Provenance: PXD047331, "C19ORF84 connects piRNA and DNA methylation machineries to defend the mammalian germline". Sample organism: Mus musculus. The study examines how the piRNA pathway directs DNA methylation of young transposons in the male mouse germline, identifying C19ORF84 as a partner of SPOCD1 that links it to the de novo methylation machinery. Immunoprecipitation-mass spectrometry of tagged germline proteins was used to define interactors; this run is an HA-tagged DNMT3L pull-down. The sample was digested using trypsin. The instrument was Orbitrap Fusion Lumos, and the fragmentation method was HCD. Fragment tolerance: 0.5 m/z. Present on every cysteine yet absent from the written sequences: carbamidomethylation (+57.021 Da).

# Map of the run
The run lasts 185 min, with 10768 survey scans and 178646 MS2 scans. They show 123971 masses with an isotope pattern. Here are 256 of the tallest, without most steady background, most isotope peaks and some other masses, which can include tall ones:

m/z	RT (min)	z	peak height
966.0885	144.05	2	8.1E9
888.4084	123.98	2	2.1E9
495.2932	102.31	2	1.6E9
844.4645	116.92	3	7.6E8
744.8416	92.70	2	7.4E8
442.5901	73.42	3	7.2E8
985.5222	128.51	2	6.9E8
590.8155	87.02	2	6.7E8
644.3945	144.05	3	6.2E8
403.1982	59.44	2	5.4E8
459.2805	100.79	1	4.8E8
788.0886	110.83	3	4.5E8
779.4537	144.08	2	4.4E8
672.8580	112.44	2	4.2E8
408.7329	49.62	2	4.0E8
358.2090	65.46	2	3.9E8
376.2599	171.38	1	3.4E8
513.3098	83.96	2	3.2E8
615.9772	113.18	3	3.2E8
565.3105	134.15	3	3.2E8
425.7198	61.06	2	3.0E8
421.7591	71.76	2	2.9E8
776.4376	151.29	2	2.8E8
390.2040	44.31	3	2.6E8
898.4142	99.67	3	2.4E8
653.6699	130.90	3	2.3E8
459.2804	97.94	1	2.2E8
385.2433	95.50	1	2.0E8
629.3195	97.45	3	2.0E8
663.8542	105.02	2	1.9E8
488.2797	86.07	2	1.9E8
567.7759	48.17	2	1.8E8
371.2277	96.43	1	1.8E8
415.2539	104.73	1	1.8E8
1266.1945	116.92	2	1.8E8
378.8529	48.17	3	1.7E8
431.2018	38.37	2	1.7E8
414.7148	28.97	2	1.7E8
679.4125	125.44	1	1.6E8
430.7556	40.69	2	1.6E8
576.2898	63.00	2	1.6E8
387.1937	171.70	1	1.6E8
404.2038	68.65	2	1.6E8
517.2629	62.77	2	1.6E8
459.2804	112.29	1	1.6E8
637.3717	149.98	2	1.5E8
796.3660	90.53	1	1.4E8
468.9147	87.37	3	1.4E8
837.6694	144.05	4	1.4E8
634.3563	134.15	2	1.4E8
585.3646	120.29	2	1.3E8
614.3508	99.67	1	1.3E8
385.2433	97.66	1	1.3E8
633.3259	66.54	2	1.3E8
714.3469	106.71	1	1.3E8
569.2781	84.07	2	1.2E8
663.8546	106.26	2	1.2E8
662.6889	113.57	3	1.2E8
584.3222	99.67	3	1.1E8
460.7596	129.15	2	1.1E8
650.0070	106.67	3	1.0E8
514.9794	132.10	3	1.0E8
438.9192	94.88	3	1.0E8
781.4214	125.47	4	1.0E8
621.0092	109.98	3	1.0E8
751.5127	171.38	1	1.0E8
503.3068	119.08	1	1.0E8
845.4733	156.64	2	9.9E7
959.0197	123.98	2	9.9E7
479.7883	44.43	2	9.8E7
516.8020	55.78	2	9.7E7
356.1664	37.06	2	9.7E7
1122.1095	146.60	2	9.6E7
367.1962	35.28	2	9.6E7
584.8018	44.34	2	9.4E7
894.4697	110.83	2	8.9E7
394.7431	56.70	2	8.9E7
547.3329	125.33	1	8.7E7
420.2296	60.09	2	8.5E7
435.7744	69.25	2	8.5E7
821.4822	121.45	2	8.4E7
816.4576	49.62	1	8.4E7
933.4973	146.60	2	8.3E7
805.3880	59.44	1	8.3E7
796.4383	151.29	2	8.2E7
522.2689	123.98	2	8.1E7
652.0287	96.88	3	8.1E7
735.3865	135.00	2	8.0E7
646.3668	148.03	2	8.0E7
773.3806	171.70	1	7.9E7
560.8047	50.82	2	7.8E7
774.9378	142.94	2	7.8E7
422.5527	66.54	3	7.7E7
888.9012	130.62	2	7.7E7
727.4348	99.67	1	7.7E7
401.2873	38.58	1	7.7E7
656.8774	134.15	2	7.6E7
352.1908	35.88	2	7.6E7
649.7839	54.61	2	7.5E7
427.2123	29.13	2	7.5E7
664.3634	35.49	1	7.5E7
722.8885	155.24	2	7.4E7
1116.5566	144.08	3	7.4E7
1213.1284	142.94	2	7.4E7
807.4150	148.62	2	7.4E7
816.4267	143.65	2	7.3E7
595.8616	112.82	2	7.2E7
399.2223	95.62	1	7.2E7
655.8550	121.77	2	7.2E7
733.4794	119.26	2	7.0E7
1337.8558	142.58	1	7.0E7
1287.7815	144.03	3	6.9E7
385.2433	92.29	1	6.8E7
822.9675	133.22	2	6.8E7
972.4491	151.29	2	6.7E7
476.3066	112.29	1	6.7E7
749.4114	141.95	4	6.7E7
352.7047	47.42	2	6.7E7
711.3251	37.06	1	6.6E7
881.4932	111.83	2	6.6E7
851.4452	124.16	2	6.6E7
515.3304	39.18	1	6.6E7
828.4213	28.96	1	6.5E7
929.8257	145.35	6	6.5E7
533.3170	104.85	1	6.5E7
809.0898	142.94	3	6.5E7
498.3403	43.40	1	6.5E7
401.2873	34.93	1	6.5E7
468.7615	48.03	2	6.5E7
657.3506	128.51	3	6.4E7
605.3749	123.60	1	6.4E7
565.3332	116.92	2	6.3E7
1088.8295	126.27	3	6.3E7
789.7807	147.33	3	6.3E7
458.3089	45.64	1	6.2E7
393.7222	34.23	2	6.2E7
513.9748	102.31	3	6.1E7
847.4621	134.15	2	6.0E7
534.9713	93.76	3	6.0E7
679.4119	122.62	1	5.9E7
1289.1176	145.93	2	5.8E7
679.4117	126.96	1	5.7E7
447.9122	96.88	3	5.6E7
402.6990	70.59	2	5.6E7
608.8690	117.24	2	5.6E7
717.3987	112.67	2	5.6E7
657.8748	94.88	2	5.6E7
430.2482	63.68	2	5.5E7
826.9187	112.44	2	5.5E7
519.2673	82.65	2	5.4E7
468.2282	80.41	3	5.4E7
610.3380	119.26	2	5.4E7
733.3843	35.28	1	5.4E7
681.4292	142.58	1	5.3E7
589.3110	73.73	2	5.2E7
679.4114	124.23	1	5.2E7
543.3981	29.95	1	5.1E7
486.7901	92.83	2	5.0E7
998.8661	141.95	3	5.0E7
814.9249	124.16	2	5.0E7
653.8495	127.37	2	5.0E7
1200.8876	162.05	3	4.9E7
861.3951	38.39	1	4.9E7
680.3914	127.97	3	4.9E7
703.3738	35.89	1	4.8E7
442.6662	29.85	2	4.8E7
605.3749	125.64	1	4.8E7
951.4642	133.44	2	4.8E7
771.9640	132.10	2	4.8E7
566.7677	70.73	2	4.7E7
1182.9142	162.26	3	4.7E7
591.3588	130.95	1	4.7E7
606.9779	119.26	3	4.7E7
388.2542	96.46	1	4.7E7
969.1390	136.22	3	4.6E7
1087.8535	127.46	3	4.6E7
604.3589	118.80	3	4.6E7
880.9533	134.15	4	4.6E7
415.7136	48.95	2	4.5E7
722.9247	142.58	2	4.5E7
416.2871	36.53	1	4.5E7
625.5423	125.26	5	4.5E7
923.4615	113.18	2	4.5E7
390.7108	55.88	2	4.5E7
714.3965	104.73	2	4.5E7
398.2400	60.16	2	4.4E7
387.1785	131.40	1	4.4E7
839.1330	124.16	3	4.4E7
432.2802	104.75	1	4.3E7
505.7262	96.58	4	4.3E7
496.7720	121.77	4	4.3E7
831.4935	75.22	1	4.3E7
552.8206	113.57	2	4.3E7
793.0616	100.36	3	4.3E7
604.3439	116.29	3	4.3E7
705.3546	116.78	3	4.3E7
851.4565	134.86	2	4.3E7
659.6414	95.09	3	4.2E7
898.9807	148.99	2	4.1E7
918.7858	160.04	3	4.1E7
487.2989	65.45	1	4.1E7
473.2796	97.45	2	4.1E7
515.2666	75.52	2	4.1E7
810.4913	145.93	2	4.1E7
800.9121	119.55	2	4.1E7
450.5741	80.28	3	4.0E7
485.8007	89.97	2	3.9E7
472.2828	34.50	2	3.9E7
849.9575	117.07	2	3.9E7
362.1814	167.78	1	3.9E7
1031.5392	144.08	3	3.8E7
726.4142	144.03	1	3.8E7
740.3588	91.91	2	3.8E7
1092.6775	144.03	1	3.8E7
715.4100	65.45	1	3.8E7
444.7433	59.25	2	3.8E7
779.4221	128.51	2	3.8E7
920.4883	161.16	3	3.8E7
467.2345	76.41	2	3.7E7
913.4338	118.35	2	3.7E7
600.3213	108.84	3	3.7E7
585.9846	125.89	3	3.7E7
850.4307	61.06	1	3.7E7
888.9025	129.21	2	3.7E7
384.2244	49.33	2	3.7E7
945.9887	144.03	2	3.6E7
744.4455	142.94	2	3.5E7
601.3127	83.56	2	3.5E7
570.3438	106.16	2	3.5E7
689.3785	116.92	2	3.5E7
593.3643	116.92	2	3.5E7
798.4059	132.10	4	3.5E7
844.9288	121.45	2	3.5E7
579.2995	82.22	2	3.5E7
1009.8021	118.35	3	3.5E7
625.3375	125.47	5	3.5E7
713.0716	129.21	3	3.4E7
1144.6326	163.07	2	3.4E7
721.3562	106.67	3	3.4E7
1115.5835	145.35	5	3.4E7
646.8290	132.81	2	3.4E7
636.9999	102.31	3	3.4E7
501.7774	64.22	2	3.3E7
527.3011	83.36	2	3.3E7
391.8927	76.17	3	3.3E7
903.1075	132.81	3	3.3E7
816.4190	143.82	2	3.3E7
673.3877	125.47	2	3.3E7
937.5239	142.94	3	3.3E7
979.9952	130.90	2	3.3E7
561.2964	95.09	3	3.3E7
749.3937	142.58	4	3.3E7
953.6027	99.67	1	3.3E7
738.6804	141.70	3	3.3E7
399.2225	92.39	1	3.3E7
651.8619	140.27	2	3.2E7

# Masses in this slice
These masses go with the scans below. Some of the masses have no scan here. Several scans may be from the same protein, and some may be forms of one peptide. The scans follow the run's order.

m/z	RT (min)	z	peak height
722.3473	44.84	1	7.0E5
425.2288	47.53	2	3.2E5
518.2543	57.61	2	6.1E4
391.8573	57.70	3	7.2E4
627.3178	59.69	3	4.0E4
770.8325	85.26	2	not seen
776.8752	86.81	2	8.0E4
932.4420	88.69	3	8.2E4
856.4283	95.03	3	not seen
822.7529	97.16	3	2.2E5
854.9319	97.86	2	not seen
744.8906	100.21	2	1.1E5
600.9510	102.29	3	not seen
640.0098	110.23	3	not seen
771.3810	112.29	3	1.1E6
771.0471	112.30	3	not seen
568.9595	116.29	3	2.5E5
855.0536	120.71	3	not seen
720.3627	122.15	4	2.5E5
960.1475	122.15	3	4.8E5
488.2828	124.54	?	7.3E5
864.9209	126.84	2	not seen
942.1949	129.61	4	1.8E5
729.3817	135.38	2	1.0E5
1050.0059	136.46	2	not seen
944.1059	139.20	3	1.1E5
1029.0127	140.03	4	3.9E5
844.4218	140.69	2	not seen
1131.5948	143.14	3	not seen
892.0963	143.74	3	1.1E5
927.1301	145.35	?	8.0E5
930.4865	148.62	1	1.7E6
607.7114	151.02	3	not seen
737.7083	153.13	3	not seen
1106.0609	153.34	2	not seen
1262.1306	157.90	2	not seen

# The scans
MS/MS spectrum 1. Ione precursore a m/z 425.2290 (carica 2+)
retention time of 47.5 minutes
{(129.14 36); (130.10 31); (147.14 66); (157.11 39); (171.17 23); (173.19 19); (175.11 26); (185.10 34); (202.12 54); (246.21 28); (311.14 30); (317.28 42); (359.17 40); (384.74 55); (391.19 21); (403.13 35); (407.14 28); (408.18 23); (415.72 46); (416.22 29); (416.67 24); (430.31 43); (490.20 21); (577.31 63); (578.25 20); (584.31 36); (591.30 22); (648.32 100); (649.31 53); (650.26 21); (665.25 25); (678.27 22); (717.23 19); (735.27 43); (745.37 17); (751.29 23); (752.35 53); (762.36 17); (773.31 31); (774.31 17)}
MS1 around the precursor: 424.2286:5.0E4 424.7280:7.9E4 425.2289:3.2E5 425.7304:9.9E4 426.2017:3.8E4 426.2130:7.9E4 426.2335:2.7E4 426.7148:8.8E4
Peak annotations: 147.14: y1 +K; 246.21: y2 +V; 317.28: y3 +A; 430.31: y4 +L; 577.31: y5 +M[+15.9949]; 648.32: y6 +A; 762.36: y7 +N; 202.12: b2 +SN; 129.14: y1-H2O; 745.37: y7-NH3; 185.10: b2-NH3; 416.22: p-H2O++; 578.25: y5 iso1; 649.31: y6 iso1
Peptide: SNAM[+15.9949]LAVK
Est. probability: 99%
Protein: Kelch domain-containing protein 4 (Klhdc4, Q921I2)

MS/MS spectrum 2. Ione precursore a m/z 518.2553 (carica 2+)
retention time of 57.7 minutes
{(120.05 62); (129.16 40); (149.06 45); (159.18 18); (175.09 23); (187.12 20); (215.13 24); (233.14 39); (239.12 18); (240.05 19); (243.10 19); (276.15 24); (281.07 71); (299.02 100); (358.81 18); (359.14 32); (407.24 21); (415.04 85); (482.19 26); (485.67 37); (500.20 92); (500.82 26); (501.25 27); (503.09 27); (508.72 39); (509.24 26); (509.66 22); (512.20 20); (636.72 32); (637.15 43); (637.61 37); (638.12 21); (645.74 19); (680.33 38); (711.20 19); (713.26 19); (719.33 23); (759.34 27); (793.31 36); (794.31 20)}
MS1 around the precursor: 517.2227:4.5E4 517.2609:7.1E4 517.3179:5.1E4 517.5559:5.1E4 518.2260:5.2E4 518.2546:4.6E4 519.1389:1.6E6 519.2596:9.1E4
Peak annotations: 276.15: y2 +EK; 680.33: y5 +EQM[+15.9949]; 793.31: y6 +L; 243.10: b2 +EL; 129.16: y1-H2O; 215.13: a2; 509.24: p-H2O++; 794.31: y6 iso1
Peptide: ELLEQM[+15.9949]EK
Est. probability: 90%
Protein: Unconventional myosin-VIIa (Myo7a, P97479)

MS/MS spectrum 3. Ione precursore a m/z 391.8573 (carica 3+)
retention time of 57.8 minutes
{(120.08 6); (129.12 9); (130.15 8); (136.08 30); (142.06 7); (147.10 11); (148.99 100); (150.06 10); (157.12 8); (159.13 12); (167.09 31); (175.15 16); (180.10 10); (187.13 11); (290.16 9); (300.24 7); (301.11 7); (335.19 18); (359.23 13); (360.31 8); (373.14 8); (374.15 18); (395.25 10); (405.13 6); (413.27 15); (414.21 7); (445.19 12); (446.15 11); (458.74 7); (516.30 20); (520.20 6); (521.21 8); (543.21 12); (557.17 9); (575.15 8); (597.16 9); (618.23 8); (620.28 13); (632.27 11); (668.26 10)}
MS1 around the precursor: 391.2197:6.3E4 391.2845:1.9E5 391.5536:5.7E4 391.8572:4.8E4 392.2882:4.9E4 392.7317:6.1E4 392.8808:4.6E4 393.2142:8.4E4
Peak annotations: 147.10: y1 +K; 159.13: y3++ +AV; 458.74: y8++; 359.23: b3 +QET; 597.16: b5 +HT; 129.12: y1-H2O; 290.16: b5-H2O++
Peptide: QETHTMEAVK
Est. probability: 90%
Protein: Phenylalanine--tRNA ligase, mitochondrial (Fars2, Q99M01)

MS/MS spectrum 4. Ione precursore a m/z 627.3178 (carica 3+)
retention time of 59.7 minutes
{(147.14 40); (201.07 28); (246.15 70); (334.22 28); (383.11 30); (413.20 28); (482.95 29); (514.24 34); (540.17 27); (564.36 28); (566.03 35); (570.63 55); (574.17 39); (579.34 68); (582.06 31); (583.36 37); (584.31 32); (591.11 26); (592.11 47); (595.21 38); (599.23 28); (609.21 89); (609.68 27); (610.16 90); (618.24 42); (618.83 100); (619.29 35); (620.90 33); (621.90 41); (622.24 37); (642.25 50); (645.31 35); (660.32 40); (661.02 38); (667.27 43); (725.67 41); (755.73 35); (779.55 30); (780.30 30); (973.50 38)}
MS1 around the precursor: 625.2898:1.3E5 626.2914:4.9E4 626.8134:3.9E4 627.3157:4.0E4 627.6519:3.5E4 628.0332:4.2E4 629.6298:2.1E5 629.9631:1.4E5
Peak annotations: no assignments
Peptide: no peptide assigned

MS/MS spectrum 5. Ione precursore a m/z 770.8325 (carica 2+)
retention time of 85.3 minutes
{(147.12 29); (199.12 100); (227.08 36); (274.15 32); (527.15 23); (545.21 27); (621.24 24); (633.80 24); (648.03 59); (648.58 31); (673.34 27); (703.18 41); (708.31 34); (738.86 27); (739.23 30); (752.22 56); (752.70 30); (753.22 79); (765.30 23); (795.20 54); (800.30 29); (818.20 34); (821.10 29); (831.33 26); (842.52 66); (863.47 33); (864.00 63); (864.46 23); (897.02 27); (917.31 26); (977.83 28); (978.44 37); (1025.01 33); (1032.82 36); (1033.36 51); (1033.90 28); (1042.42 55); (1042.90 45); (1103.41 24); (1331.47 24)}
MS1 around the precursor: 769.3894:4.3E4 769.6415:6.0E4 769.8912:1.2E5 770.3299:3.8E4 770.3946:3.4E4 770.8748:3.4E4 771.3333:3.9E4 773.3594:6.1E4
Peak annotations: no assignments
Peptide: not identified

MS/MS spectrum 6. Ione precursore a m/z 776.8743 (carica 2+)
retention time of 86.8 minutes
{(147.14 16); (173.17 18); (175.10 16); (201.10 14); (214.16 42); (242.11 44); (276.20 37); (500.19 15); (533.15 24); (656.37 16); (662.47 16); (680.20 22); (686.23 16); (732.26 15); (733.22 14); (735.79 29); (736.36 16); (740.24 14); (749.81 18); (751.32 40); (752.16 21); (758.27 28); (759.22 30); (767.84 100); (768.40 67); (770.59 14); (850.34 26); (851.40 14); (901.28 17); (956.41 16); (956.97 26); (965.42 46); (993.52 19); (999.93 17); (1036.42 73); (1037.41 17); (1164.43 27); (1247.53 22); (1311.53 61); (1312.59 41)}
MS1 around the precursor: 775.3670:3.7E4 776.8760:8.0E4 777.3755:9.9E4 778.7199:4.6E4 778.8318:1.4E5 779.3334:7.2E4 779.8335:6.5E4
Peak annotations: 175.10: y1 +R; 276.20: y2 +T; 533.15: y5 +GAE; 680.20: y6 +M[+15.9949]; 751.32: y7 +A; 850.34: y8 +V; 965.42: y9 +D; 1036.42: y10 +A; 1164.43: y11 +Q; 1311.53: y12 +F; 656.37: y12++; 242.11: b2 +QI; 500.19: b4-NH3; 686.23: b6-NH3; 214.16: a2; 767.84: p-H2O++; 752.16: y7 iso1; 851.40: y8 iso1; 1037.41: y10 iso1; 1312.59: y12 iso1
Peptide: QIFQADVAM[+15.9949]GAETR
Est. probability: 99%
Protein: Unconventional myosin-VIIa (Myo7a, P97479)

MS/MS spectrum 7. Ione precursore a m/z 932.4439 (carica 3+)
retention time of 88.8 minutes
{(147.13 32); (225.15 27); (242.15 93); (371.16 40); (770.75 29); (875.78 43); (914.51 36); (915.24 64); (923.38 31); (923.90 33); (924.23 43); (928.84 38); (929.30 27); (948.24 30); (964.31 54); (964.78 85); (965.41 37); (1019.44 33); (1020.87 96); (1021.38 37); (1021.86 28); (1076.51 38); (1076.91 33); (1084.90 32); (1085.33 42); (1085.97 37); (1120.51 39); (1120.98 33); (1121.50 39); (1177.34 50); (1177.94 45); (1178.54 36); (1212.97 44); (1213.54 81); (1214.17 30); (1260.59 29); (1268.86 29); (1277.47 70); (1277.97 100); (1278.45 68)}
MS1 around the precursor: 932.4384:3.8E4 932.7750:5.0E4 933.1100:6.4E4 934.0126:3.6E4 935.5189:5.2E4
Peak annotations: 928.84: y15++; 964.78: y16++ +A; 1020.87: y17++ +L; 1085.33: y18++ +Q; 1120.51: y19++ +A; 1177.34: y20++ +N; 1213.54: y21++ +A; 1277.97: y22++ +E; 242.15: b2 +LQ; 371.16: b3 +E; 1268.86: y22-H2O++; 225.15: b2-NH3
Peptide: LQEANAQLAEQTCPHDLEM[+15.9949]TPVQR
Est. probability: 90%
Protein: Lethal(2) giant larvae protein homolog 1 (Llgl1, Q80Y17)

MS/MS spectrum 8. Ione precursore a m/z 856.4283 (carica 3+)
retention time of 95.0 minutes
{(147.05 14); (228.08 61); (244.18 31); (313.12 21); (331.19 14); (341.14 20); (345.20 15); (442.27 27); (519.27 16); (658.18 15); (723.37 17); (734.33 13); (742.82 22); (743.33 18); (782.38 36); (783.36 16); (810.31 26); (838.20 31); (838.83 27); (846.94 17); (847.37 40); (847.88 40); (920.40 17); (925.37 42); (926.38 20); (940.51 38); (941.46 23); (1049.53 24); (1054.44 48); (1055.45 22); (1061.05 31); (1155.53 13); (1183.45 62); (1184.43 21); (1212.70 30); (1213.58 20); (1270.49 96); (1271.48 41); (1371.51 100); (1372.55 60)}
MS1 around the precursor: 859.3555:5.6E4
Peak annotations: 147.05: y1 +K; 244.18: y2 +P; 331.19: y3 +S; 519.27: y5 +ST; 723.37: y7 +GF; 810.31: y8 +S; 925.37: y9 +D; 1054.44: y10 +E; 1183.45: y11 +E; 1270.49: y12 +S; 1371.51: y13 +T; 742.82: y14++ +L; 920.40: y18++; 228.08: b2 +LN; 313.12: y3-H2O; 847.37: y17-H2O++; 734.33: y14-NH3++ or y14-H2O++; 926.38: y9 iso1; 1055.45: y10 iso1; 1184.43: y11 iso1; 1271.48: y12 iso1; 1372.55: y13 iso1
Peptide: LNRCAIKGGLLTSEEDSGFSTSPK
Est. probability: 99%
Protein: Zinc finger protein 148 (Znf148, Q61624)

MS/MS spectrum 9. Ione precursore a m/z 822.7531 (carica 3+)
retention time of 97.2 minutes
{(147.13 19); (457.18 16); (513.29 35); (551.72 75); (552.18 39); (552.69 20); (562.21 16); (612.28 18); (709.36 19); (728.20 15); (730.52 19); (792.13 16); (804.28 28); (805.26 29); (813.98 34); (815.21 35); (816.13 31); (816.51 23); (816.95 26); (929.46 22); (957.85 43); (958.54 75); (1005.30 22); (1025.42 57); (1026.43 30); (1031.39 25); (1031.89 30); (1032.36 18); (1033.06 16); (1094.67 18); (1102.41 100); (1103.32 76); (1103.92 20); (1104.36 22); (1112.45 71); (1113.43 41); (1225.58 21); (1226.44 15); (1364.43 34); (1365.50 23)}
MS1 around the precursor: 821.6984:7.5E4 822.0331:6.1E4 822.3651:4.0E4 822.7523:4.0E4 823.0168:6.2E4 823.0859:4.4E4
Peak annotations: 147.13: y1 +K; 728.20: y6; 815.21: y7 +S; 1025.42: y9 +PL; 513.29: y9++; 1112.45: y10 +S; 1225.58: y11 +I; 1005.30: y18++; 457.18: b4; 612.28: b11-NH3++ or b11-H2O++; 816.51: p-H2O+++; 1026.43: y9 iso1; 1113.43: y10 iso1; 1226.44: y11 iso1
Peptide: SLKQPLEQSQTISPLSSYEDSK via the M+1 peak
Est. probability: 90%
Protein: Zinc finger protein 148 (Znf148, Q61624)

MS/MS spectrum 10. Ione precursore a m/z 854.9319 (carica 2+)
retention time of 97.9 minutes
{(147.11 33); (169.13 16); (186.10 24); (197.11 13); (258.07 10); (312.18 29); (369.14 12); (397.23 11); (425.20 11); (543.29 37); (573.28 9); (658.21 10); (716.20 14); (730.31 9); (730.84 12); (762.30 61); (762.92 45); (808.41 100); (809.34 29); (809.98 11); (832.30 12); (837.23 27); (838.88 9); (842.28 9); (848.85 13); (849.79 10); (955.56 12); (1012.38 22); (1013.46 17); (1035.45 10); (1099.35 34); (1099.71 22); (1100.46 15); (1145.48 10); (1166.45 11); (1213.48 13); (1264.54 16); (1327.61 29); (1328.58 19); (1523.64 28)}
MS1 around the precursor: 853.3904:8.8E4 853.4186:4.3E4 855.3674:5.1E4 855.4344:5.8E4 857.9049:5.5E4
Peak annotations: 147.11: y1 +K; 543.29: y5; 808.41: y8 +PPA; 955.56: y9 +M[+15.9949]; 1012.38: y10 +G; 1099.35: y11 +S; 1327.61: y13 +DL; 1523.64: y15 +PV; 762.30: y15++; 186.10: b2 +GQ; 1166.45: b12; 169.13: b2-NH3; 809.34: y8 iso1; 1013.46: y10 iso1; 1328.58: y13 iso1
Peptide: GQPVDLSGM[+15.9949]PPAPADLK
Est. probability: 99%
Protein: Coiled-coil and C2 domain-containing protein 1B (Cc2d1b, Q8BRN9)

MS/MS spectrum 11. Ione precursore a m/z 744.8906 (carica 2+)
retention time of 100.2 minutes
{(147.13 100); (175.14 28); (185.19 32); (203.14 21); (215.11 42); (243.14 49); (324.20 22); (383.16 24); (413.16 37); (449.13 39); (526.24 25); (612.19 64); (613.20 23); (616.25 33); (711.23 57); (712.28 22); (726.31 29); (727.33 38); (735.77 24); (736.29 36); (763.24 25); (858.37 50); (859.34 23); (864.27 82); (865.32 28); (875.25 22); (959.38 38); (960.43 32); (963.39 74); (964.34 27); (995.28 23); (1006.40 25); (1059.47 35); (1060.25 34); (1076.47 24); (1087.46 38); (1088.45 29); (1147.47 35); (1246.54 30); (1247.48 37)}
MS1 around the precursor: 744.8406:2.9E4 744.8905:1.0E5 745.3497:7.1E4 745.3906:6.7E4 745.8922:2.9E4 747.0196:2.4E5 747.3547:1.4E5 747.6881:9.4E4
Peak annotations: 175.14: y1 +R; 616.25: y5; 763.24: y6 +M[+15.9949]; 864.27: y7 +T; 963.39: y8 +V; 1076.47: y9 +L; 1147.47: y10 +A; 1246.54: y11 +V; 243.14: b2 +EI; 413.16: b4 +VA; 526.24: b5 +L; 726.31: b7 +VT; 324.20: b3-H2O; 215.11: a2; 736.29: p-H2O++; 865.32: y7 iso1; 964.34: y8 iso1
Peptide: EIVALVTM[+15.9949]TPDQR
Est. probability: 98%
Protein: Unconventional myosin-VIIa (Myo7a, P97479)

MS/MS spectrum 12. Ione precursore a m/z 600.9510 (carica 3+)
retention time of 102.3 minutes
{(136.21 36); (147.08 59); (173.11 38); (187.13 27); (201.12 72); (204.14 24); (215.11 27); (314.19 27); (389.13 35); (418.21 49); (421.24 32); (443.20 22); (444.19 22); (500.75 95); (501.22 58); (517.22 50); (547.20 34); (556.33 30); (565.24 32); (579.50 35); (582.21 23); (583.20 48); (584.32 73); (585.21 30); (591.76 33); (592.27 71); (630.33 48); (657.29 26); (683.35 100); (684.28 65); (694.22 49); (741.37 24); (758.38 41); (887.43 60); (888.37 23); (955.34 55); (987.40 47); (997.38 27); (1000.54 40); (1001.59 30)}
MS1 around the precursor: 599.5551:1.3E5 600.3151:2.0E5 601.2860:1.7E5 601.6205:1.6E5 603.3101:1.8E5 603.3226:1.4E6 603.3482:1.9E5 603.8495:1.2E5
Peak annotations: 418.21: y4; 547.20: y5 +E; 694.22: y6 +F; 955.34: y9 +GGM[+15.9949]; 421.24: b4; 584.32: b5 +Y; 683.35: b6 +V; 443.20: b8-H2O++; 136.21: Y immonium; 585.21: b5 iso1
Peptide: HGLLYVYGGM[+15.9949]FEAGDR
Est. probability: 90%
Protein: Kelch domain-containing protein 4 (Klhdc4, Q921I2)

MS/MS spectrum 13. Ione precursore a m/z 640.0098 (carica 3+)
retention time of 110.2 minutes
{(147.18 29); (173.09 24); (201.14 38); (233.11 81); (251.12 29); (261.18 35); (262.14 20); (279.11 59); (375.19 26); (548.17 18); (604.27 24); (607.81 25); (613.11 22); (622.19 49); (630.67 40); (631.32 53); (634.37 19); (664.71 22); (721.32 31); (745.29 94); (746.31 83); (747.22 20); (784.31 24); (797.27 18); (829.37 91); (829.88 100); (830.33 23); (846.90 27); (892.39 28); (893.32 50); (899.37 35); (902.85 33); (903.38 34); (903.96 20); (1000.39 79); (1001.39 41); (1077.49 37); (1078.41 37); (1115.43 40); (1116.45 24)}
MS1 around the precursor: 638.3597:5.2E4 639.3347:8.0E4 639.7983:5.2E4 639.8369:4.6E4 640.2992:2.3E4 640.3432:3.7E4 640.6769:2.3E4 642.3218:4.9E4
Peak annotations: 607.81: y10++; 664.71: y11++ +N; 721.32: y12++ +L; 829.88: y14++ +SE; 903.38: y15++ +F; 261.18: b2 +IF; 892.39: b8; 233.11: a2; 634.37: p-H2O+++
Peptide: IFSELNSTEM[+15.9949]HLIIVR
Est. probability: 99%
Protein: Coiled-coil and C2 domain-containing protein 1B (Cc2d1b, Q8BRN9)

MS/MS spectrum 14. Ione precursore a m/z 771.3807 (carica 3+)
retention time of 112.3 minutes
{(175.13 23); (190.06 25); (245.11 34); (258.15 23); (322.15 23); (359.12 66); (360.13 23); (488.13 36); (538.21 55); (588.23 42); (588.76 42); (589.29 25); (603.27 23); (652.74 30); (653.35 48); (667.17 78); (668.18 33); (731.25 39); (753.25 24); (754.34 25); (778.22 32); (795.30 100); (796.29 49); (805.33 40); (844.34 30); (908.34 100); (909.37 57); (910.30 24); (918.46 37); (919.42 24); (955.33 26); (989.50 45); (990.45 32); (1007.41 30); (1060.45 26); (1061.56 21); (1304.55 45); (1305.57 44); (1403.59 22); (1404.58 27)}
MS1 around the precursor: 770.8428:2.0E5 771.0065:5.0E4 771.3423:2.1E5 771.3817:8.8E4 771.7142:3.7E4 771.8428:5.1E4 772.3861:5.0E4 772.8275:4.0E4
Peak annotations: 175.13: y1 +R; 322.15: y2 +M[+15.9949]; 538.21: y4 +SE; 667.17: y5 +E; 795.30: y6 +Q; 908.34: y7 +L; 1007.41: y8 +V; 754.34: y13++; 805.33: b7; 918.46: b8 +L; 989.50: b9 +A; 588.23: b11++ +AD; 1304.55: b12 +E; 652.74: b12++; 1403.59: b13 +V; 778.22: y6-NH3; 668.18: y5 iso1; 796.29: y6 iso1; 909.37: y7 iso1; 919.42: b8 iso1; 990.45: b9 iso1; 1305.57: b12 iso1
Peptide: SLPHQEILAADEVLQESEM[+15.9949]R via the M+1 peak
Est. probability: 99%
Protein: Zinc finger protein 148 (Znf148, Q61624)

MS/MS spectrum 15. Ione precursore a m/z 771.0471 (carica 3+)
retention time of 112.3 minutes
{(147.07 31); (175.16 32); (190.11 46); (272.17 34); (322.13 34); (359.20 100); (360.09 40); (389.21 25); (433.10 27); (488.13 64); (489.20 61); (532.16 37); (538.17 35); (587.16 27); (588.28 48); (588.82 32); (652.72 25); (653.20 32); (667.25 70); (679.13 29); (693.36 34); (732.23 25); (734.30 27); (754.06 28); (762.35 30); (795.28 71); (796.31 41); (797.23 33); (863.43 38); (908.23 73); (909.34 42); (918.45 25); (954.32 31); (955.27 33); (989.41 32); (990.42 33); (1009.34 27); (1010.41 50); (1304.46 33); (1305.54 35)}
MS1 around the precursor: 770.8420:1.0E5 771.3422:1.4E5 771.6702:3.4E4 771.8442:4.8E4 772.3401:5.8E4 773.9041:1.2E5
Peak annotations: 175.16: y1 +R; 322.13: y2 +M[+15.9949]; 538.17: y4 +SE; 667.25: y5 +E; 795.28: y6 +Q; 908.23: y7 +L; 754.06: y13++; 918.45: b8; 989.41: b9 +A; 588.28: b11++ +AD; 1304.46: b12 +E; 653.20: b12++; 433.10: y3-H2O; 389.21: y6-H2O++; 796.31: y6 iso1; 909.34: y7 iso1
Peptide: SLPHQEILAADEVLQESEM[+15.9949]R
Est. probability: 99%
Protein: Zinc finger protein 148 (Znf148, Q61624)

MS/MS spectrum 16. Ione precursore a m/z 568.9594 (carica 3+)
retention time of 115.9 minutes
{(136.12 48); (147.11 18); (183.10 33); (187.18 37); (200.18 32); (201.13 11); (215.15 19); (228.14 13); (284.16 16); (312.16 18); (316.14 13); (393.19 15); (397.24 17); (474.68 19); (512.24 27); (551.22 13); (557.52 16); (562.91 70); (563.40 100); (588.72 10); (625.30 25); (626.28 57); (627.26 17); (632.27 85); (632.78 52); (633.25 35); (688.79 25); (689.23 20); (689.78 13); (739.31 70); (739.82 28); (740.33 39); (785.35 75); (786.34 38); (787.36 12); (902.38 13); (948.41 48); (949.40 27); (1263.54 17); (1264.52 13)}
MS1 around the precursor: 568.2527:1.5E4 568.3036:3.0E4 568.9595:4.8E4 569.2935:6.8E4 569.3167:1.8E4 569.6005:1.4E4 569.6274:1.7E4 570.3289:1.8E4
Peak annotations: 147.11: y1 +K; 284.16: y2 +H; 397.24: y3 +L; 512.24: y4 +D; 625.30: y5 +L; 785.35: y6 +C; 948.41: y7 +Y; 474.68: y7++; 588.72: y9++ +DL; 1263.54: y10 +S; 632.27: y10++; 688.79: y11++ +L; 739.31: y12++ +T; 228.14: b2 +QV; 312.16: b3-NH3; 626.28: b6-H2O; 902.38: b8-H2O; 200.18: a2; 393.19: y6++ or y9+++; 562.91: p-H2O+++; 136.12: Y immonium; 786.34: y6 iso1; 949.40: y7 iso1; 1264.52: y10 iso1
Peptide: QVTLSDLYCLDLHK
Est. probability: 99%
Protein: Kelch domain-containing protein 4 (Klhdc4, Q921I2)

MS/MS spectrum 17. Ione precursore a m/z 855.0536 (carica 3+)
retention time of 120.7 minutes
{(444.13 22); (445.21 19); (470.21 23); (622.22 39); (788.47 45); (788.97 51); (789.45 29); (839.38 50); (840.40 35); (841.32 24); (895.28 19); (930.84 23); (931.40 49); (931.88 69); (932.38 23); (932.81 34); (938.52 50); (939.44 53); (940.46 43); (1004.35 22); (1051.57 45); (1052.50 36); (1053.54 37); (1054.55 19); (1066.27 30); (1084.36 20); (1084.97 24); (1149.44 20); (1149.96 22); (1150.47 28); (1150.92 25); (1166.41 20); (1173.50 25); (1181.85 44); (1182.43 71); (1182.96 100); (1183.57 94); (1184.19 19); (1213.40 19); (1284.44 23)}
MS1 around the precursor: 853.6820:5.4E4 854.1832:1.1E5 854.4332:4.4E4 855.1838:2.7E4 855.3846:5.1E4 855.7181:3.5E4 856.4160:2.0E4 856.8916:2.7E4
Peak annotations: 622.22: y5; 895.28: y7 +CI; 1066.27: y9 +GN; 1213.40: y10 +M[+15.9949]; 1284.44: y11 +A; 1166.41: b11 or b21++
Peptide: LGLGQAADYNYLAM[+15.9949]GNCITCEGR
Est. probability: 90%
Protein: Unconventional myosin-VIIa (Myo7a, P97479)

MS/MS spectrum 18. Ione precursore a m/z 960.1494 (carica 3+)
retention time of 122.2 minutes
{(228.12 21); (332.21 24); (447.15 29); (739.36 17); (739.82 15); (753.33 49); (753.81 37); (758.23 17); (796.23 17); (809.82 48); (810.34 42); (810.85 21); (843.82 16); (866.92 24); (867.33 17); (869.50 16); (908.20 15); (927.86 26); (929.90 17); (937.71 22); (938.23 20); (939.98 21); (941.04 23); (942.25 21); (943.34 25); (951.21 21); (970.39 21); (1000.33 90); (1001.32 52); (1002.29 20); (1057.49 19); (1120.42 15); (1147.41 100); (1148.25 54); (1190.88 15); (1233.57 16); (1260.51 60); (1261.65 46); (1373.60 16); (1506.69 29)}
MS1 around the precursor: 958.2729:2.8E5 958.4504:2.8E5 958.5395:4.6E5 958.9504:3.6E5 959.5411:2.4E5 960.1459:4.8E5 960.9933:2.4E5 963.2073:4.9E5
Peak annotations: 332.21: y3 +GQK; 447.15: y4 +N[+0.9840]; 943.34: y8; 1000.33: y9 +G; 1147.41: y10 +F; 1260.51: y11 +L; 1373.60: y12 +I; 929.90: y16++; 1190.88: y21++; 228.12: b2 +LN; 753.33: b14++; 809.82: b15++ +I; 866.92: b16++ +L; 939.98: b17++ +F; 739.36: y6-H2O; 1001.32: y9 iso1; 1148.25: y10 iso1; 1261.65: y11 iso1
Peptide: LNASLSAHPEKDELILFGGEYFN[+0.9840]GQK
Est. probability: 85%
Protein: Kelch domain-containing protein 4 (Klhdc4, Q921I2)

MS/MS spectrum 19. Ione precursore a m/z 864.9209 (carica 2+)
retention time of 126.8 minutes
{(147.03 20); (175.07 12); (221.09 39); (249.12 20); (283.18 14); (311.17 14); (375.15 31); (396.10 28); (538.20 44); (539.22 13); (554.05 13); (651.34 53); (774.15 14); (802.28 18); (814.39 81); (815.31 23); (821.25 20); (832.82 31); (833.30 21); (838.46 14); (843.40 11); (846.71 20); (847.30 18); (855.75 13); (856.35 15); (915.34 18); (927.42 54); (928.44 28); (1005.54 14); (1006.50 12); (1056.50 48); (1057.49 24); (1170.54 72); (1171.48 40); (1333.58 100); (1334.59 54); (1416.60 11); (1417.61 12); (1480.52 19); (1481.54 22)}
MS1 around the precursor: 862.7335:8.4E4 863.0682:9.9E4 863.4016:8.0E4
Peak annotations: 175.07: y1 +R; 375.15: y3 +SI; 538.20: y4 +Y; 651.34: y5 +I; 814.39: y6 +Y; 927.42: y7 +L; 1056.50: y8 +E; 1170.54: y9 +N; 1333.58: y10 +Y; 1480.52: y11 +M[+15.9949]; 249.12: b2 +TF; 396.10: b3 +M[+15.9949]; 802.28: b6 +YNE; 915.34: b7 +L; 221.09: a2; 855.75: p-H2O++; 539.22: y4 iso1; 815.31: y6 iso1; 928.44: y7 iso1; 1057.49: y8 iso1; 1171.48: y9 iso1; 1334.59: y10 iso1; 1481.54: y11 iso1
Peptide: TFM[+15.9949]YNELYIYSIR
Est. probability: 99%
Protein: Kelch domain-containing protein 4 (Klhdc4, Q921I2)

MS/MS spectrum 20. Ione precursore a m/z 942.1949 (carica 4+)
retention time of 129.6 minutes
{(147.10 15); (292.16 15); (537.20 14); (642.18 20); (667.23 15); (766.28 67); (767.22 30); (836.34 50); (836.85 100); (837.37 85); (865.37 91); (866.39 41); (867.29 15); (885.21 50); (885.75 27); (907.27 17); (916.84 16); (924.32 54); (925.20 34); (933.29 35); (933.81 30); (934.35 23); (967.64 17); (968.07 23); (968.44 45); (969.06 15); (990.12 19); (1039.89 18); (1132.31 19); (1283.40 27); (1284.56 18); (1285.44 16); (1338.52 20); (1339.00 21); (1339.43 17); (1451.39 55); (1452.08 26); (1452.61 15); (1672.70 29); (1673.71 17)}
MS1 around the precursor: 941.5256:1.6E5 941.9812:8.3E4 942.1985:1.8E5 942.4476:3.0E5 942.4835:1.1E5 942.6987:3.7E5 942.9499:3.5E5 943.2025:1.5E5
Peak annotations: 147.10: y1 +K; 885.21: y6; 1283.40: y10; 642.18: y10++; 916.84: y16++; 990.12: y17++ +F; 1039.89: y18++ +V; 1132.31: y19++ +W; 1338.52: y24++; 1451.39: y26++ +PQ; 667.23: b6; 766.28: b7 +V; 865.37: b8 +V; 968.44: b18++; 292.16: y2-H2O; 837.37: a8; 767.22: b7 iso1; 866.39: b8 iso1; 1284.56: y10 iso1
Peptide: CAHQAVVVPQGGGQLWVFGGEFASPDGEQFYHYK
Est. probability: 90%
Protein: Kelch domain-containing protein 4 (Klhdc4, Q921I2)

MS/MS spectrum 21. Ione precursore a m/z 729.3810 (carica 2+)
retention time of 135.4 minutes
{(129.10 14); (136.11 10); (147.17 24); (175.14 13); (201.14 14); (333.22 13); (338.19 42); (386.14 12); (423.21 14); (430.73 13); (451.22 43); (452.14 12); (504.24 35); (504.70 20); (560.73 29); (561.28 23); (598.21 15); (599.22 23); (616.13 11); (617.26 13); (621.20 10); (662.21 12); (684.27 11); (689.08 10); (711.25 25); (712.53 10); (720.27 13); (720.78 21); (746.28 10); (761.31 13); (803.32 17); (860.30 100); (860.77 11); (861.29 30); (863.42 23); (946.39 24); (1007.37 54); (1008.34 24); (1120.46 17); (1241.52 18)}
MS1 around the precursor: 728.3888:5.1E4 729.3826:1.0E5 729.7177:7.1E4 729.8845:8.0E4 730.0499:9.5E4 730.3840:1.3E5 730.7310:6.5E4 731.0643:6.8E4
Peak annotations: 175.14: y1 +R; 333.22: y3 +SA; 599.22: y5 +HE; 746.28: y6 +F; 803.32: y7 +G; 860.30: y8 +G; 430.73: y8++; 1007.37: y9 +F; 504.24: y9++; 1120.46: y10 +L; 560.73: y10++; 617.26: y11++ +I; 338.19: b3 +[-17.0265]-QLI; 451.22: b4 +L; 598.21: b5 +F; 423.21: a4; 720.27: p-H2O++; 452.14: b4 iso1; 1008.34: y9 iso1
Peptide: [-17.0265]-QLILFGGFHESAR
Est. probability: 99%
Protein: Kelch domain-containing protein 4 (Klhdc4, Q921I2)

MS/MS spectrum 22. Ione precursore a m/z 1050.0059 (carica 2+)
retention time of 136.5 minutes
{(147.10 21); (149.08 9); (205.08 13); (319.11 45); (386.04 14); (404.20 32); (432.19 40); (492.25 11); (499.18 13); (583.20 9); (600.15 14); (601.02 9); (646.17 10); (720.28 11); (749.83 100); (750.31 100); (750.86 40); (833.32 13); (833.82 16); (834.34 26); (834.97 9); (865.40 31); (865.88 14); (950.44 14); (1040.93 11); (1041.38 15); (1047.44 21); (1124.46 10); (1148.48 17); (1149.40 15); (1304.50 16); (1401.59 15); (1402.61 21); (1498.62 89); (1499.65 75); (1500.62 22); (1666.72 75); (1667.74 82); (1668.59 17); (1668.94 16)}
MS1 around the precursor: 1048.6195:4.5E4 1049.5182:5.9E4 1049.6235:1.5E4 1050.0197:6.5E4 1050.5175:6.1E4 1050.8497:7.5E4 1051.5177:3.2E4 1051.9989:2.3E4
Peak annotations: 492.25: y4; 720.28: y6 +LD; 1047.44: y9 +PDD; 1304.50: y12 +GVT; 1401.59: y13 +P; 1498.62: y14 +P; 750.31: y14++; 1666.72: y16 +PA; 833.82: y16++; 205.08: b2 +GM[+15.9949]; 319.11: b3 +N; 432.19: b4 +L; 600.15: b6 +PA; 583.20: b6-NH3; 833.32: b9-H2O; 834.34: b9-NH3; 404.20: a4 or y3-NH3; 950.44: b10 or y8; 1148.48: y10 or b12; 1041.38: p-NH3++; 1499.65: y14 iso1; 1667.74: y16 iso1
Peptide: GM[+15.9949]NLPAPPGVTPDDLDAFVR via the M+1 peak
Est. probability: 40%
Protein: Coiled-coil and C2 domain-containing protein 1B (Cc2d1b, Q8BRN9), if the peptide is right

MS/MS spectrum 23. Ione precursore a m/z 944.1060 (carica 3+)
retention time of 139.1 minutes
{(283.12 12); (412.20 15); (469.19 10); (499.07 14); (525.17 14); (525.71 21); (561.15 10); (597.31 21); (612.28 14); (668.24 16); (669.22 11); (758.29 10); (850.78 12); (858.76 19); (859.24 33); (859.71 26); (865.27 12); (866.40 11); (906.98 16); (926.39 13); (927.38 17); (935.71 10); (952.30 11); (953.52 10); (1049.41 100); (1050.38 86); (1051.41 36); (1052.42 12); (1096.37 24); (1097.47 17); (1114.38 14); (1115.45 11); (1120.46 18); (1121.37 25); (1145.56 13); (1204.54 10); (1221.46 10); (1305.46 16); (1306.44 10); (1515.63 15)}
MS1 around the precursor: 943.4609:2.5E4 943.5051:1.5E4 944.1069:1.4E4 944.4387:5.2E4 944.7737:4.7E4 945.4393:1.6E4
Peak annotations: 865.27: y7; 952.30: y8 +S; 1049.41: y9 +P; 525.71: y9++; 1120.46: y10 +A; 561.15: y10++; 1305.46: y12 +GQ; 859.24: y16++; 499.07: b4; 612.28: b5 +L; 1114.38: b11; 1096.37: b11-H2O; 1097.47: b11-H2O iso1; 1115.45: b11 iso1; 1306.44: y12 iso1
Peptide: M[+15.9949]FGFLGTSGSLPGQEGQAPSGFEDLER
Est. probability: 90%
Protein: Unconventional myosin-VIIa (Myo7a, P97479)

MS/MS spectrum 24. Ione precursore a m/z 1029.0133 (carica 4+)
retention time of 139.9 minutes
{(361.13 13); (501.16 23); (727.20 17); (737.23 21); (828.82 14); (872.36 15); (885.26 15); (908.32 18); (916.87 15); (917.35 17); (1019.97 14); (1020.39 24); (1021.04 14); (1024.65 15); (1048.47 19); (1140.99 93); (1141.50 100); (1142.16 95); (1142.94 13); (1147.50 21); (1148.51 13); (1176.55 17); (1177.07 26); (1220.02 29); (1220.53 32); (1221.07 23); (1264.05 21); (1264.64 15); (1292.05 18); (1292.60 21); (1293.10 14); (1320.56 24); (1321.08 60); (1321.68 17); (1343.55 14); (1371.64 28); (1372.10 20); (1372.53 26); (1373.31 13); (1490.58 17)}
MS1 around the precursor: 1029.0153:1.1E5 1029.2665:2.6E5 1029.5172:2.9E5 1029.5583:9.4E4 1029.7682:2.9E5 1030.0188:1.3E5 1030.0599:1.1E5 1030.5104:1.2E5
Peak annotations: 361.13: y3 +TIK; 1048.47: y10; 1147.50: y11 +V; 1141.50: y21++; 1177.07: y22++ +A; 1220.53: y23++ +S; 1264.05: y24++ +S; 1292.60: y25++ +G; 1321.08: y26++ +G; 1371.64: y27++ +T; 501.16: b5; 727.20: b7 +PE; 885.26: b9 +GT; 737.23: b14++; 917.35: b19++; 1021.04: b21-H2O++; 1024.65: p-H2O++++; 1148.51: y11 iso1
Peptide: GKAEDPEGTTEQETGGSSAPEPLEVIKEVVSEDGTVVTIK
Est. probability: 90%
Protein: Kelch domain-containing protein 4 (Klhdc4, Q921I2)

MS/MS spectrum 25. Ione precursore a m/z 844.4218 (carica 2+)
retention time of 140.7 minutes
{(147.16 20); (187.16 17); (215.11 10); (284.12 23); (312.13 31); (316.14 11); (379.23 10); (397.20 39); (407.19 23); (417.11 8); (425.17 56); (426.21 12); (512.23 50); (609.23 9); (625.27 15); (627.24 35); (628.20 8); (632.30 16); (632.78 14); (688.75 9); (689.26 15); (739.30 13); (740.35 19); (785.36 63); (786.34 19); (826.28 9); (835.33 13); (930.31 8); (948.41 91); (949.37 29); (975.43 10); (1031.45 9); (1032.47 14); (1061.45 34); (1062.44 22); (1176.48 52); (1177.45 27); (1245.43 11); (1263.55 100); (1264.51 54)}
Compared with scan 16, the neutral mass is about 17.03 Da lighter. The peaks in common include scan 16's y3, y5, y6, y7, y10, y10++, y11++ and y12++.
Peak annotations: 147.16: y1 +K; 397.20: y3 +LH; 625.27: y5 +LD; 785.36: y6 +C; 948.41: y7 +Y; 1061.45: y8 +L; 1176.48: y9 +D; 1263.55: y10 +S; 632.30: y10++; 689.26: y11++ +L; 739.30: y12++ +T; 312.13: b3 +[-17.0265]-QVT; 425.17: b4 +L; 627.24: b6 +SD; 740.35: b7 +L; 379.23: y3-H2O; 930.31: y7-H2O; 407.19: b4-H2O; 609.23: b6-H2O; 284.12: y2 or a3; 512.23: y4 or b5; 835.33: p-H2O++; 426.21: b4 iso1; 628.20: b6 iso1; 786.34: y6 iso1; 949.37: y7 iso1; 1062.44: y8 iso1; 1177.45: y9 iso1; 1264.51: y10 iso1
Peptide: [-17.0265]-QVTLSDLYCLDLHK
Est. probability: 99%
Protein: Kelch domain-containing protein 4 (Klhdc4, Q921I2)

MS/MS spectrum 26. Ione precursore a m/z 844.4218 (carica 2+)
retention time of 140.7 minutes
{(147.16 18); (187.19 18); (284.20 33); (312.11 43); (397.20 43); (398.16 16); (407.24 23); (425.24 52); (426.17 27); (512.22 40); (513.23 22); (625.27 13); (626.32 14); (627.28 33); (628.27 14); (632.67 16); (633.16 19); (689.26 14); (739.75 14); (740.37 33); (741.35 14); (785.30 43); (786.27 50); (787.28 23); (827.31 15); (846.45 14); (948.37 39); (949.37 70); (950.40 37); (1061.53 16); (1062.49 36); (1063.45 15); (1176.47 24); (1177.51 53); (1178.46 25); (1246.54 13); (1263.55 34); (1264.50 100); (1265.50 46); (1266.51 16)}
Same precursor as scan 25 and at about the same time. Shared peaks include scan 25's y1, y3, y5, y6, y7, y8, y10 and y11++.
Peak annotations: 147.16: y1 +K; 397.20: y3 +LH; 625.27: y5 +LD; 785.30: y6 +C; 948.37: y7 +Y; 1061.53: y8 +L; 1263.55: y10 +SD; 689.26: y11++ +L; 312.11: b3 +[-17.0265]-QVT; 425.24: b4 +L; 627.28: b6 +SD; 740.37: b7 +L; 1063.45: b9 +YC; 1246.54: y10-NH3; 407.24: b4-H2O; 284.20: y2 or a3; 512.22: y4 or b5; 1176.47: b10 or y9; 398.16: y3 iso1; 628.27: b6 iso1; 741.35: b7 iso1
Peptide: [-17.0265]-QVTLSDLYCLDLHK
Est. probability: 99%
Protein: Kelch domain-containing protein 4 (Klhdc4, Q921I2)

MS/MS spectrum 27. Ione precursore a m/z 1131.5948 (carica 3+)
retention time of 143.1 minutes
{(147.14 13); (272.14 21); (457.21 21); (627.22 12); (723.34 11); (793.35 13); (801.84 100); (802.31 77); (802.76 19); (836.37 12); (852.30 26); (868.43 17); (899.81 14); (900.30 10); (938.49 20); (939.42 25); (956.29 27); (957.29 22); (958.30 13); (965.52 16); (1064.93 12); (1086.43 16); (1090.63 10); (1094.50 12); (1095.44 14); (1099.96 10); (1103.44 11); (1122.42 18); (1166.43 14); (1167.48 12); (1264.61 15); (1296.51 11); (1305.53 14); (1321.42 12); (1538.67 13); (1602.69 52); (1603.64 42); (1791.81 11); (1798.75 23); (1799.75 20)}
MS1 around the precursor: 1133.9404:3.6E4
Peak annotations: 272.14: y2 +PR; 457.21: y4 +GQ; 852.30: y8; 939.42: y9 +S; 1086.43: y10 +F; 1602.69: y15; 801.84: y15++; 1798.75: y17 +PV; 899.81: y17++; 1064.93: y21++; 627.22: b6; 868.43: b8 +LQ; 1264.61: b12; 723.34: b7-NH3; 938.49: b9-NH3; 1603.64: y15 iso1; 1799.75: y17 iso1
Peptide: QANISLLQSPLVGATTPVPGQSM[+15.9949]FSPANIGQPR
Est. probability: 90%
Protein: Nucleoporin NUP35 (Nup35, Q8R4R6)

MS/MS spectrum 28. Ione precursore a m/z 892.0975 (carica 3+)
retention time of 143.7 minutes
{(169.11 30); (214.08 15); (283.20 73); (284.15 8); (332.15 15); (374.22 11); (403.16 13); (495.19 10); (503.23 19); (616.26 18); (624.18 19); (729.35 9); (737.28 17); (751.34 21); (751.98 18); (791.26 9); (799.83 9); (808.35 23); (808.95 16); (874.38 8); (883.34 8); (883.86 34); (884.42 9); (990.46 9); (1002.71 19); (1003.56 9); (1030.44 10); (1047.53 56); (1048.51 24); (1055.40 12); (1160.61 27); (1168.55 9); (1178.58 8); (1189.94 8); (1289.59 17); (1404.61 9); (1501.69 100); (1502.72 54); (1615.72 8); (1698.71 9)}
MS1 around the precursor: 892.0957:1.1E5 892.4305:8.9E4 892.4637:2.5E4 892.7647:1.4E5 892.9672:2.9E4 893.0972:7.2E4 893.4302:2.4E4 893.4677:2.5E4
Peak annotations: 616.26: y6; 332.15: b3 +[+42.0106]-AAF; 403.16: b4 +A; 1030.44: b20++; 1160.61: y11-NH3; 1289.59: y12-NH3
Peptide: [+42.0106]-AAFAVDPQAPTLGSEPM[+15.9949]M[+15.9949]LGSPTSPK
Est. probability: 60%
Protein: Nucleoporin NUP35 (Nup35, Q8R4R6), if the peptide is right

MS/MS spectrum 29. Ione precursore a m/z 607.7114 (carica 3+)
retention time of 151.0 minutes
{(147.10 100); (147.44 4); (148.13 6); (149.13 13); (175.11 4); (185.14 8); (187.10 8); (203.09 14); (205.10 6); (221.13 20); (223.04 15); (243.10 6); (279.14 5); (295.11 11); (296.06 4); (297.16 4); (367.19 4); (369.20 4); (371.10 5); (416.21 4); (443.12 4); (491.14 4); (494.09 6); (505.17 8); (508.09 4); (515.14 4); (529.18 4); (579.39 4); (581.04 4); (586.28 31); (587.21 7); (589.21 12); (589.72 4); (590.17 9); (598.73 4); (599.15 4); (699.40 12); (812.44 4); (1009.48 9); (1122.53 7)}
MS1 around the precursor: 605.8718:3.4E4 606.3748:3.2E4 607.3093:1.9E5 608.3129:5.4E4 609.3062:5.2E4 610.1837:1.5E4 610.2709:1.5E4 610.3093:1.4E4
Peak annotations: 175.11: y1 +R; 416.21: y3 +IQ; 529.18: y4 +L; 586.28: y5 +G; 699.40: y6 +L; 812.44: y7 +I; 371.10: b3 +IKE; 1009.48: b9; 505.17: b9++; 1122.53: b10 +I; 587.21: y5 iso1
Peptide: IKEPLSVLEILGLIQR
Est. probability: 99%
Protein: Exocyst complex component 3-like 2 (Exoc3l2, D3YUP5)

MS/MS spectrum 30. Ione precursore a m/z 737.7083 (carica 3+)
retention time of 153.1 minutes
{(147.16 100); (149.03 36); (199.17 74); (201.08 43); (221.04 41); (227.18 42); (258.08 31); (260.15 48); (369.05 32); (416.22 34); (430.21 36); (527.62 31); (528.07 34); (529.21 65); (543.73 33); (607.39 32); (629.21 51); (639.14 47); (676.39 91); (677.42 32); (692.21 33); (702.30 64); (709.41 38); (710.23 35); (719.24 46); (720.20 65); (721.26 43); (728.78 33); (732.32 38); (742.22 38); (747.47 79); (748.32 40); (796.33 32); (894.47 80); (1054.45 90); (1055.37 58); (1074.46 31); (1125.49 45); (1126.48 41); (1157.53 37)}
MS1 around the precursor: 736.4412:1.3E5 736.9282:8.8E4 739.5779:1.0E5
Peak annotations: 147.16: y1 +K; 260.15: y2 +L; 430.21: y4 +AV; 529.21: y5 +V; 676.39: y6 +F; 747.47: y7 +A; 894.47: y8 +M[+15.9949]; 1054.45: y9 +C; 1125.49: y10 +A; 692.21: y12++ +QE; 227.18: b2 +IL; 629.21: b6; 543.73: b10++; 1157.53: b11 +A; 199.17: a2; 677.42: y6 iso1; 748.32: y7 iso1; 1055.37: y9 iso1
Peptide: ILGSEELSQEACM[+15.9949]AFVAVLK
Est. probability: 99%
Protein: Unconventional myosin-VIIa (Myo7a, P97479)

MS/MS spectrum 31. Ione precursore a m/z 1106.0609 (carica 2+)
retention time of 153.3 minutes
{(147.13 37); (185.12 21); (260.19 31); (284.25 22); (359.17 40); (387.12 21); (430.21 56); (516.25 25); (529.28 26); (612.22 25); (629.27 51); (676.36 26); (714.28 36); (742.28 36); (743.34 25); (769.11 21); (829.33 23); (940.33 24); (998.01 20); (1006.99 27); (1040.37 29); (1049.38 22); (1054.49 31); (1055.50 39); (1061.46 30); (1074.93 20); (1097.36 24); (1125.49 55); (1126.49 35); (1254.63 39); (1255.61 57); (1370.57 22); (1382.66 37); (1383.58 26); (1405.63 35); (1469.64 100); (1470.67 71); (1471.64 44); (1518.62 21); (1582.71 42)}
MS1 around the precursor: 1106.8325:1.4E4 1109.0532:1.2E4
Same neutral mass as scan 30, at another charge and at about the same time. Shared peaks include that scan's b6, y1, y2, y4, y5, y6, y9 and y10.
Peak annotations: 147.13: y1 +K; 260.19: y2 +L; 359.17: y3 +V; 430.21: y4 +A; 529.28: y5 +V; 676.36: y6 +F; 1054.49: y9 +CM[+15.9949]A; 1125.49: y10 +A; 1254.63: y11 +E; 1382.66: y12 +Q; 1469.64: y13 +S; 1582.71: y14 +L; 1049.38: y19++; 284.25: b3 +ILG; 629.27: b6 +SEE; 742.28: b7 +L; 829.33: b8 +S; 1040.37: y19-H2O++; 612.22: b6-NH3; 940.33: b9-NH3; 1518.62: b14-NH3; 1126.49: y10 iso1; 1383.58: y12 iso1; 1470.67: y13 iso1
Peptide: ILGSEELSQEACM[+15.9949]AFVAVLK
Est. probability: 99%
Protein: Unconventional myosin-VIIa (Myo7a, P97479)

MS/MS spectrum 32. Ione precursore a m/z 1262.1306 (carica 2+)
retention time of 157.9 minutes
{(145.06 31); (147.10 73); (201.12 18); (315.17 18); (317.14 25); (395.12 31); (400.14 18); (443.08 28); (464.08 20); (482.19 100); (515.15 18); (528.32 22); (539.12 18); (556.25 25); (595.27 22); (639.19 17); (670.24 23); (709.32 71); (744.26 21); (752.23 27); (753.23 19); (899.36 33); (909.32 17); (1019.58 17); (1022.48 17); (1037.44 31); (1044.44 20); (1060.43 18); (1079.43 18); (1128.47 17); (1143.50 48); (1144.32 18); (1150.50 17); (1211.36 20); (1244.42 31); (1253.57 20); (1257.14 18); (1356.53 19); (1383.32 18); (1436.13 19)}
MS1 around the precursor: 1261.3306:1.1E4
Peak annotations: 395.12: y4; 482.19: y5 +S; 595.27: y6 +I; 709.32: y7 +N; 909.32: y9 +SI; 1037.44: y10 +Q; 1150.50: y11 +L; 443.08: b5; 556.25: b6 +I; 670.24: b7 +N; 1044.44: b10 +VM[+15.9949]Q; 1143.50: b11 +V; 1244.42: b12 +T; 464.08: y5-H2O; 539.12: b6-NH3; 752.23: b8-NH3; 899.36: b9-NH3; 1356.53: b13-NH3; 528.32: a6; 1144.32: b11 iso1
Peptide: LANSGINVM[+15.9949]QVTELQSINISGN[+0.9840]GF
Est. probability: 85%
Protein: Transcription factor Sp1 (Sp1, O89090)

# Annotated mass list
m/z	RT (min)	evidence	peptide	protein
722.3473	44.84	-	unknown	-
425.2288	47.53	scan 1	SNAM[+15.9949]LAVK	Klhdc4
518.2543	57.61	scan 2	ELLEQM[+15.9949]EK	Myo7a
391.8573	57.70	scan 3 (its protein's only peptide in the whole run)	QETHTMEAVK	Fars2 (rests on one peptide)
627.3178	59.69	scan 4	unknown	-
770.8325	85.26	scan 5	unknown	-
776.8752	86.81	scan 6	QIFQADVAM[+15.9949]GAETR	Myo7a
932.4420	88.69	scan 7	LQEANAQLAEQTCPHDLEM[+15.9949]TPVQR	Llgl1
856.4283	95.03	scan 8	LNRCAIKGGLLTSEEDSGFSTSPK	Znf148
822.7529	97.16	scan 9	SLKQPLEQSQTISPLSSYEDSK via the M+1 peak	Znf148
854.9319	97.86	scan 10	GQPVDLSGM[+15.9949]PPAPADLK	Cc2d1b
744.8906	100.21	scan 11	EIVALVTM[+15.9949]TPDQR	Myo7a
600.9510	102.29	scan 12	HGLLYVYGGM[+15.9949]FEAGDR	Klhdc4
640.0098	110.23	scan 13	IFSELNSTEM[+15.9949]HLIIVR	Cc2d1b
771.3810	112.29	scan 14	SLPHQEILAADEVLQESEM[+15.9949]R via the M+1 peak	Znf148
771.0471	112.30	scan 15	SLPHQEILAADEVLQESEM[+15.9949]R	Znf148
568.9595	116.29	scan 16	QVTLSDLYCLDLHK	Klhdc4
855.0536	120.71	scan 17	LGLGQAADYNYLAM[+15.9949]GNCITCEGR	Myo7a
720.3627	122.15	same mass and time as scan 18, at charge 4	LNASLSAHPEKDELILFGGEYFN[+0.9840]GQK	Klhdc4
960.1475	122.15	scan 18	LNASLSAHPEKDELILFGGEYFN[+0.9840]GQK	Klhdc4
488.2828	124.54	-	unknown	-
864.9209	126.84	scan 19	TFM[+15.9949]YNELYIYSIR	Klhdc4
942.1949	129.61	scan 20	CAHQAVVVPQGGGQLWVFGGEFASPDGEQFYHYK	Klhdc4
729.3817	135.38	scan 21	[-17.0265]-QLILFGGFHESAR	Klhdc4
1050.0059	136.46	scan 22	GM[+15.9949]NLPAPPGVTPDDLDAFVR via the M+1 peak (only a guess)	Cc2d1b, if the peptide is right
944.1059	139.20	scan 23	M[+15.9949]FGFLGTSGSLPGQEGQAPSGFEDLER	Myo7a
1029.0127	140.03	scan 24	GKAEDPEGTTEQETGGSSAPEPLEVIKEVVSEDGTVVTIK	Klhdc4
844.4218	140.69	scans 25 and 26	[-17.0265]-QVTLSDLYCLDLHK	Klhdc4
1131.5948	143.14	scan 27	QANISLLQSPLVGATTPVPGQSM[+15.9949]FSPANIGQPR	Nup35
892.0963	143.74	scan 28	[+42.0106]-AAFAVDPQAPTLGSEPM[+15.9949]M[+15.9949]LGSPTSPK (uncertain)	Nup35, if the peptide is right
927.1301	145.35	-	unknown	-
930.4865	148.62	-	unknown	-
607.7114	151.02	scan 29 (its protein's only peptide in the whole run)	IKEPLSVLEILGLIQR	Exoc3l2 (rests on one peptide)
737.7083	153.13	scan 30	ILGSEELSQEACM[+15.9949]AFVAVLK	Myo7a
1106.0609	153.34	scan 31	ILGSEELSQEACM[+15.9949]AFVAVLK	Myo7a
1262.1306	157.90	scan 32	LANSGINVM[+15.9949]QVTELQSINISGN[+0.9840]GF	Sp1

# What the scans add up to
- Scans 1, 12, 16, 18, 19, 20, 21, 24, 25 and 26: 8 peptides of Kelch domain-containing protein 4 (Klhdc4, Q921I2). These scans cover residues 65-103, 120-153, 188-200, 360-399 and 433-470 of its 584 residues.
- Scans 2, 6, 11, 17, 23, 30 and 31: 6 peptides of Unconventional myosin-VIIa (Myo7a, P97479). These scans cover residues 270-292, 591-604, 924-931, 946-972, 1679-1691 and 1760-1779 of its 2215 residues.
- Scans 8, 9, 14 and 15: 3 peptides of Zinc finger protein 148 (Znf148, Q61624). These scans cover residues 51-70, 285-308 and 400-421 of its 794 residues.
- Scans 10 and 13: 2 peptides of Coiled-coil and C2 domain-containing protein 1B (Cc2d1b, Q8BRN9). These scans cover residues 323-339 and 682-697 of its 848 residues. Scan 22 may belong here too.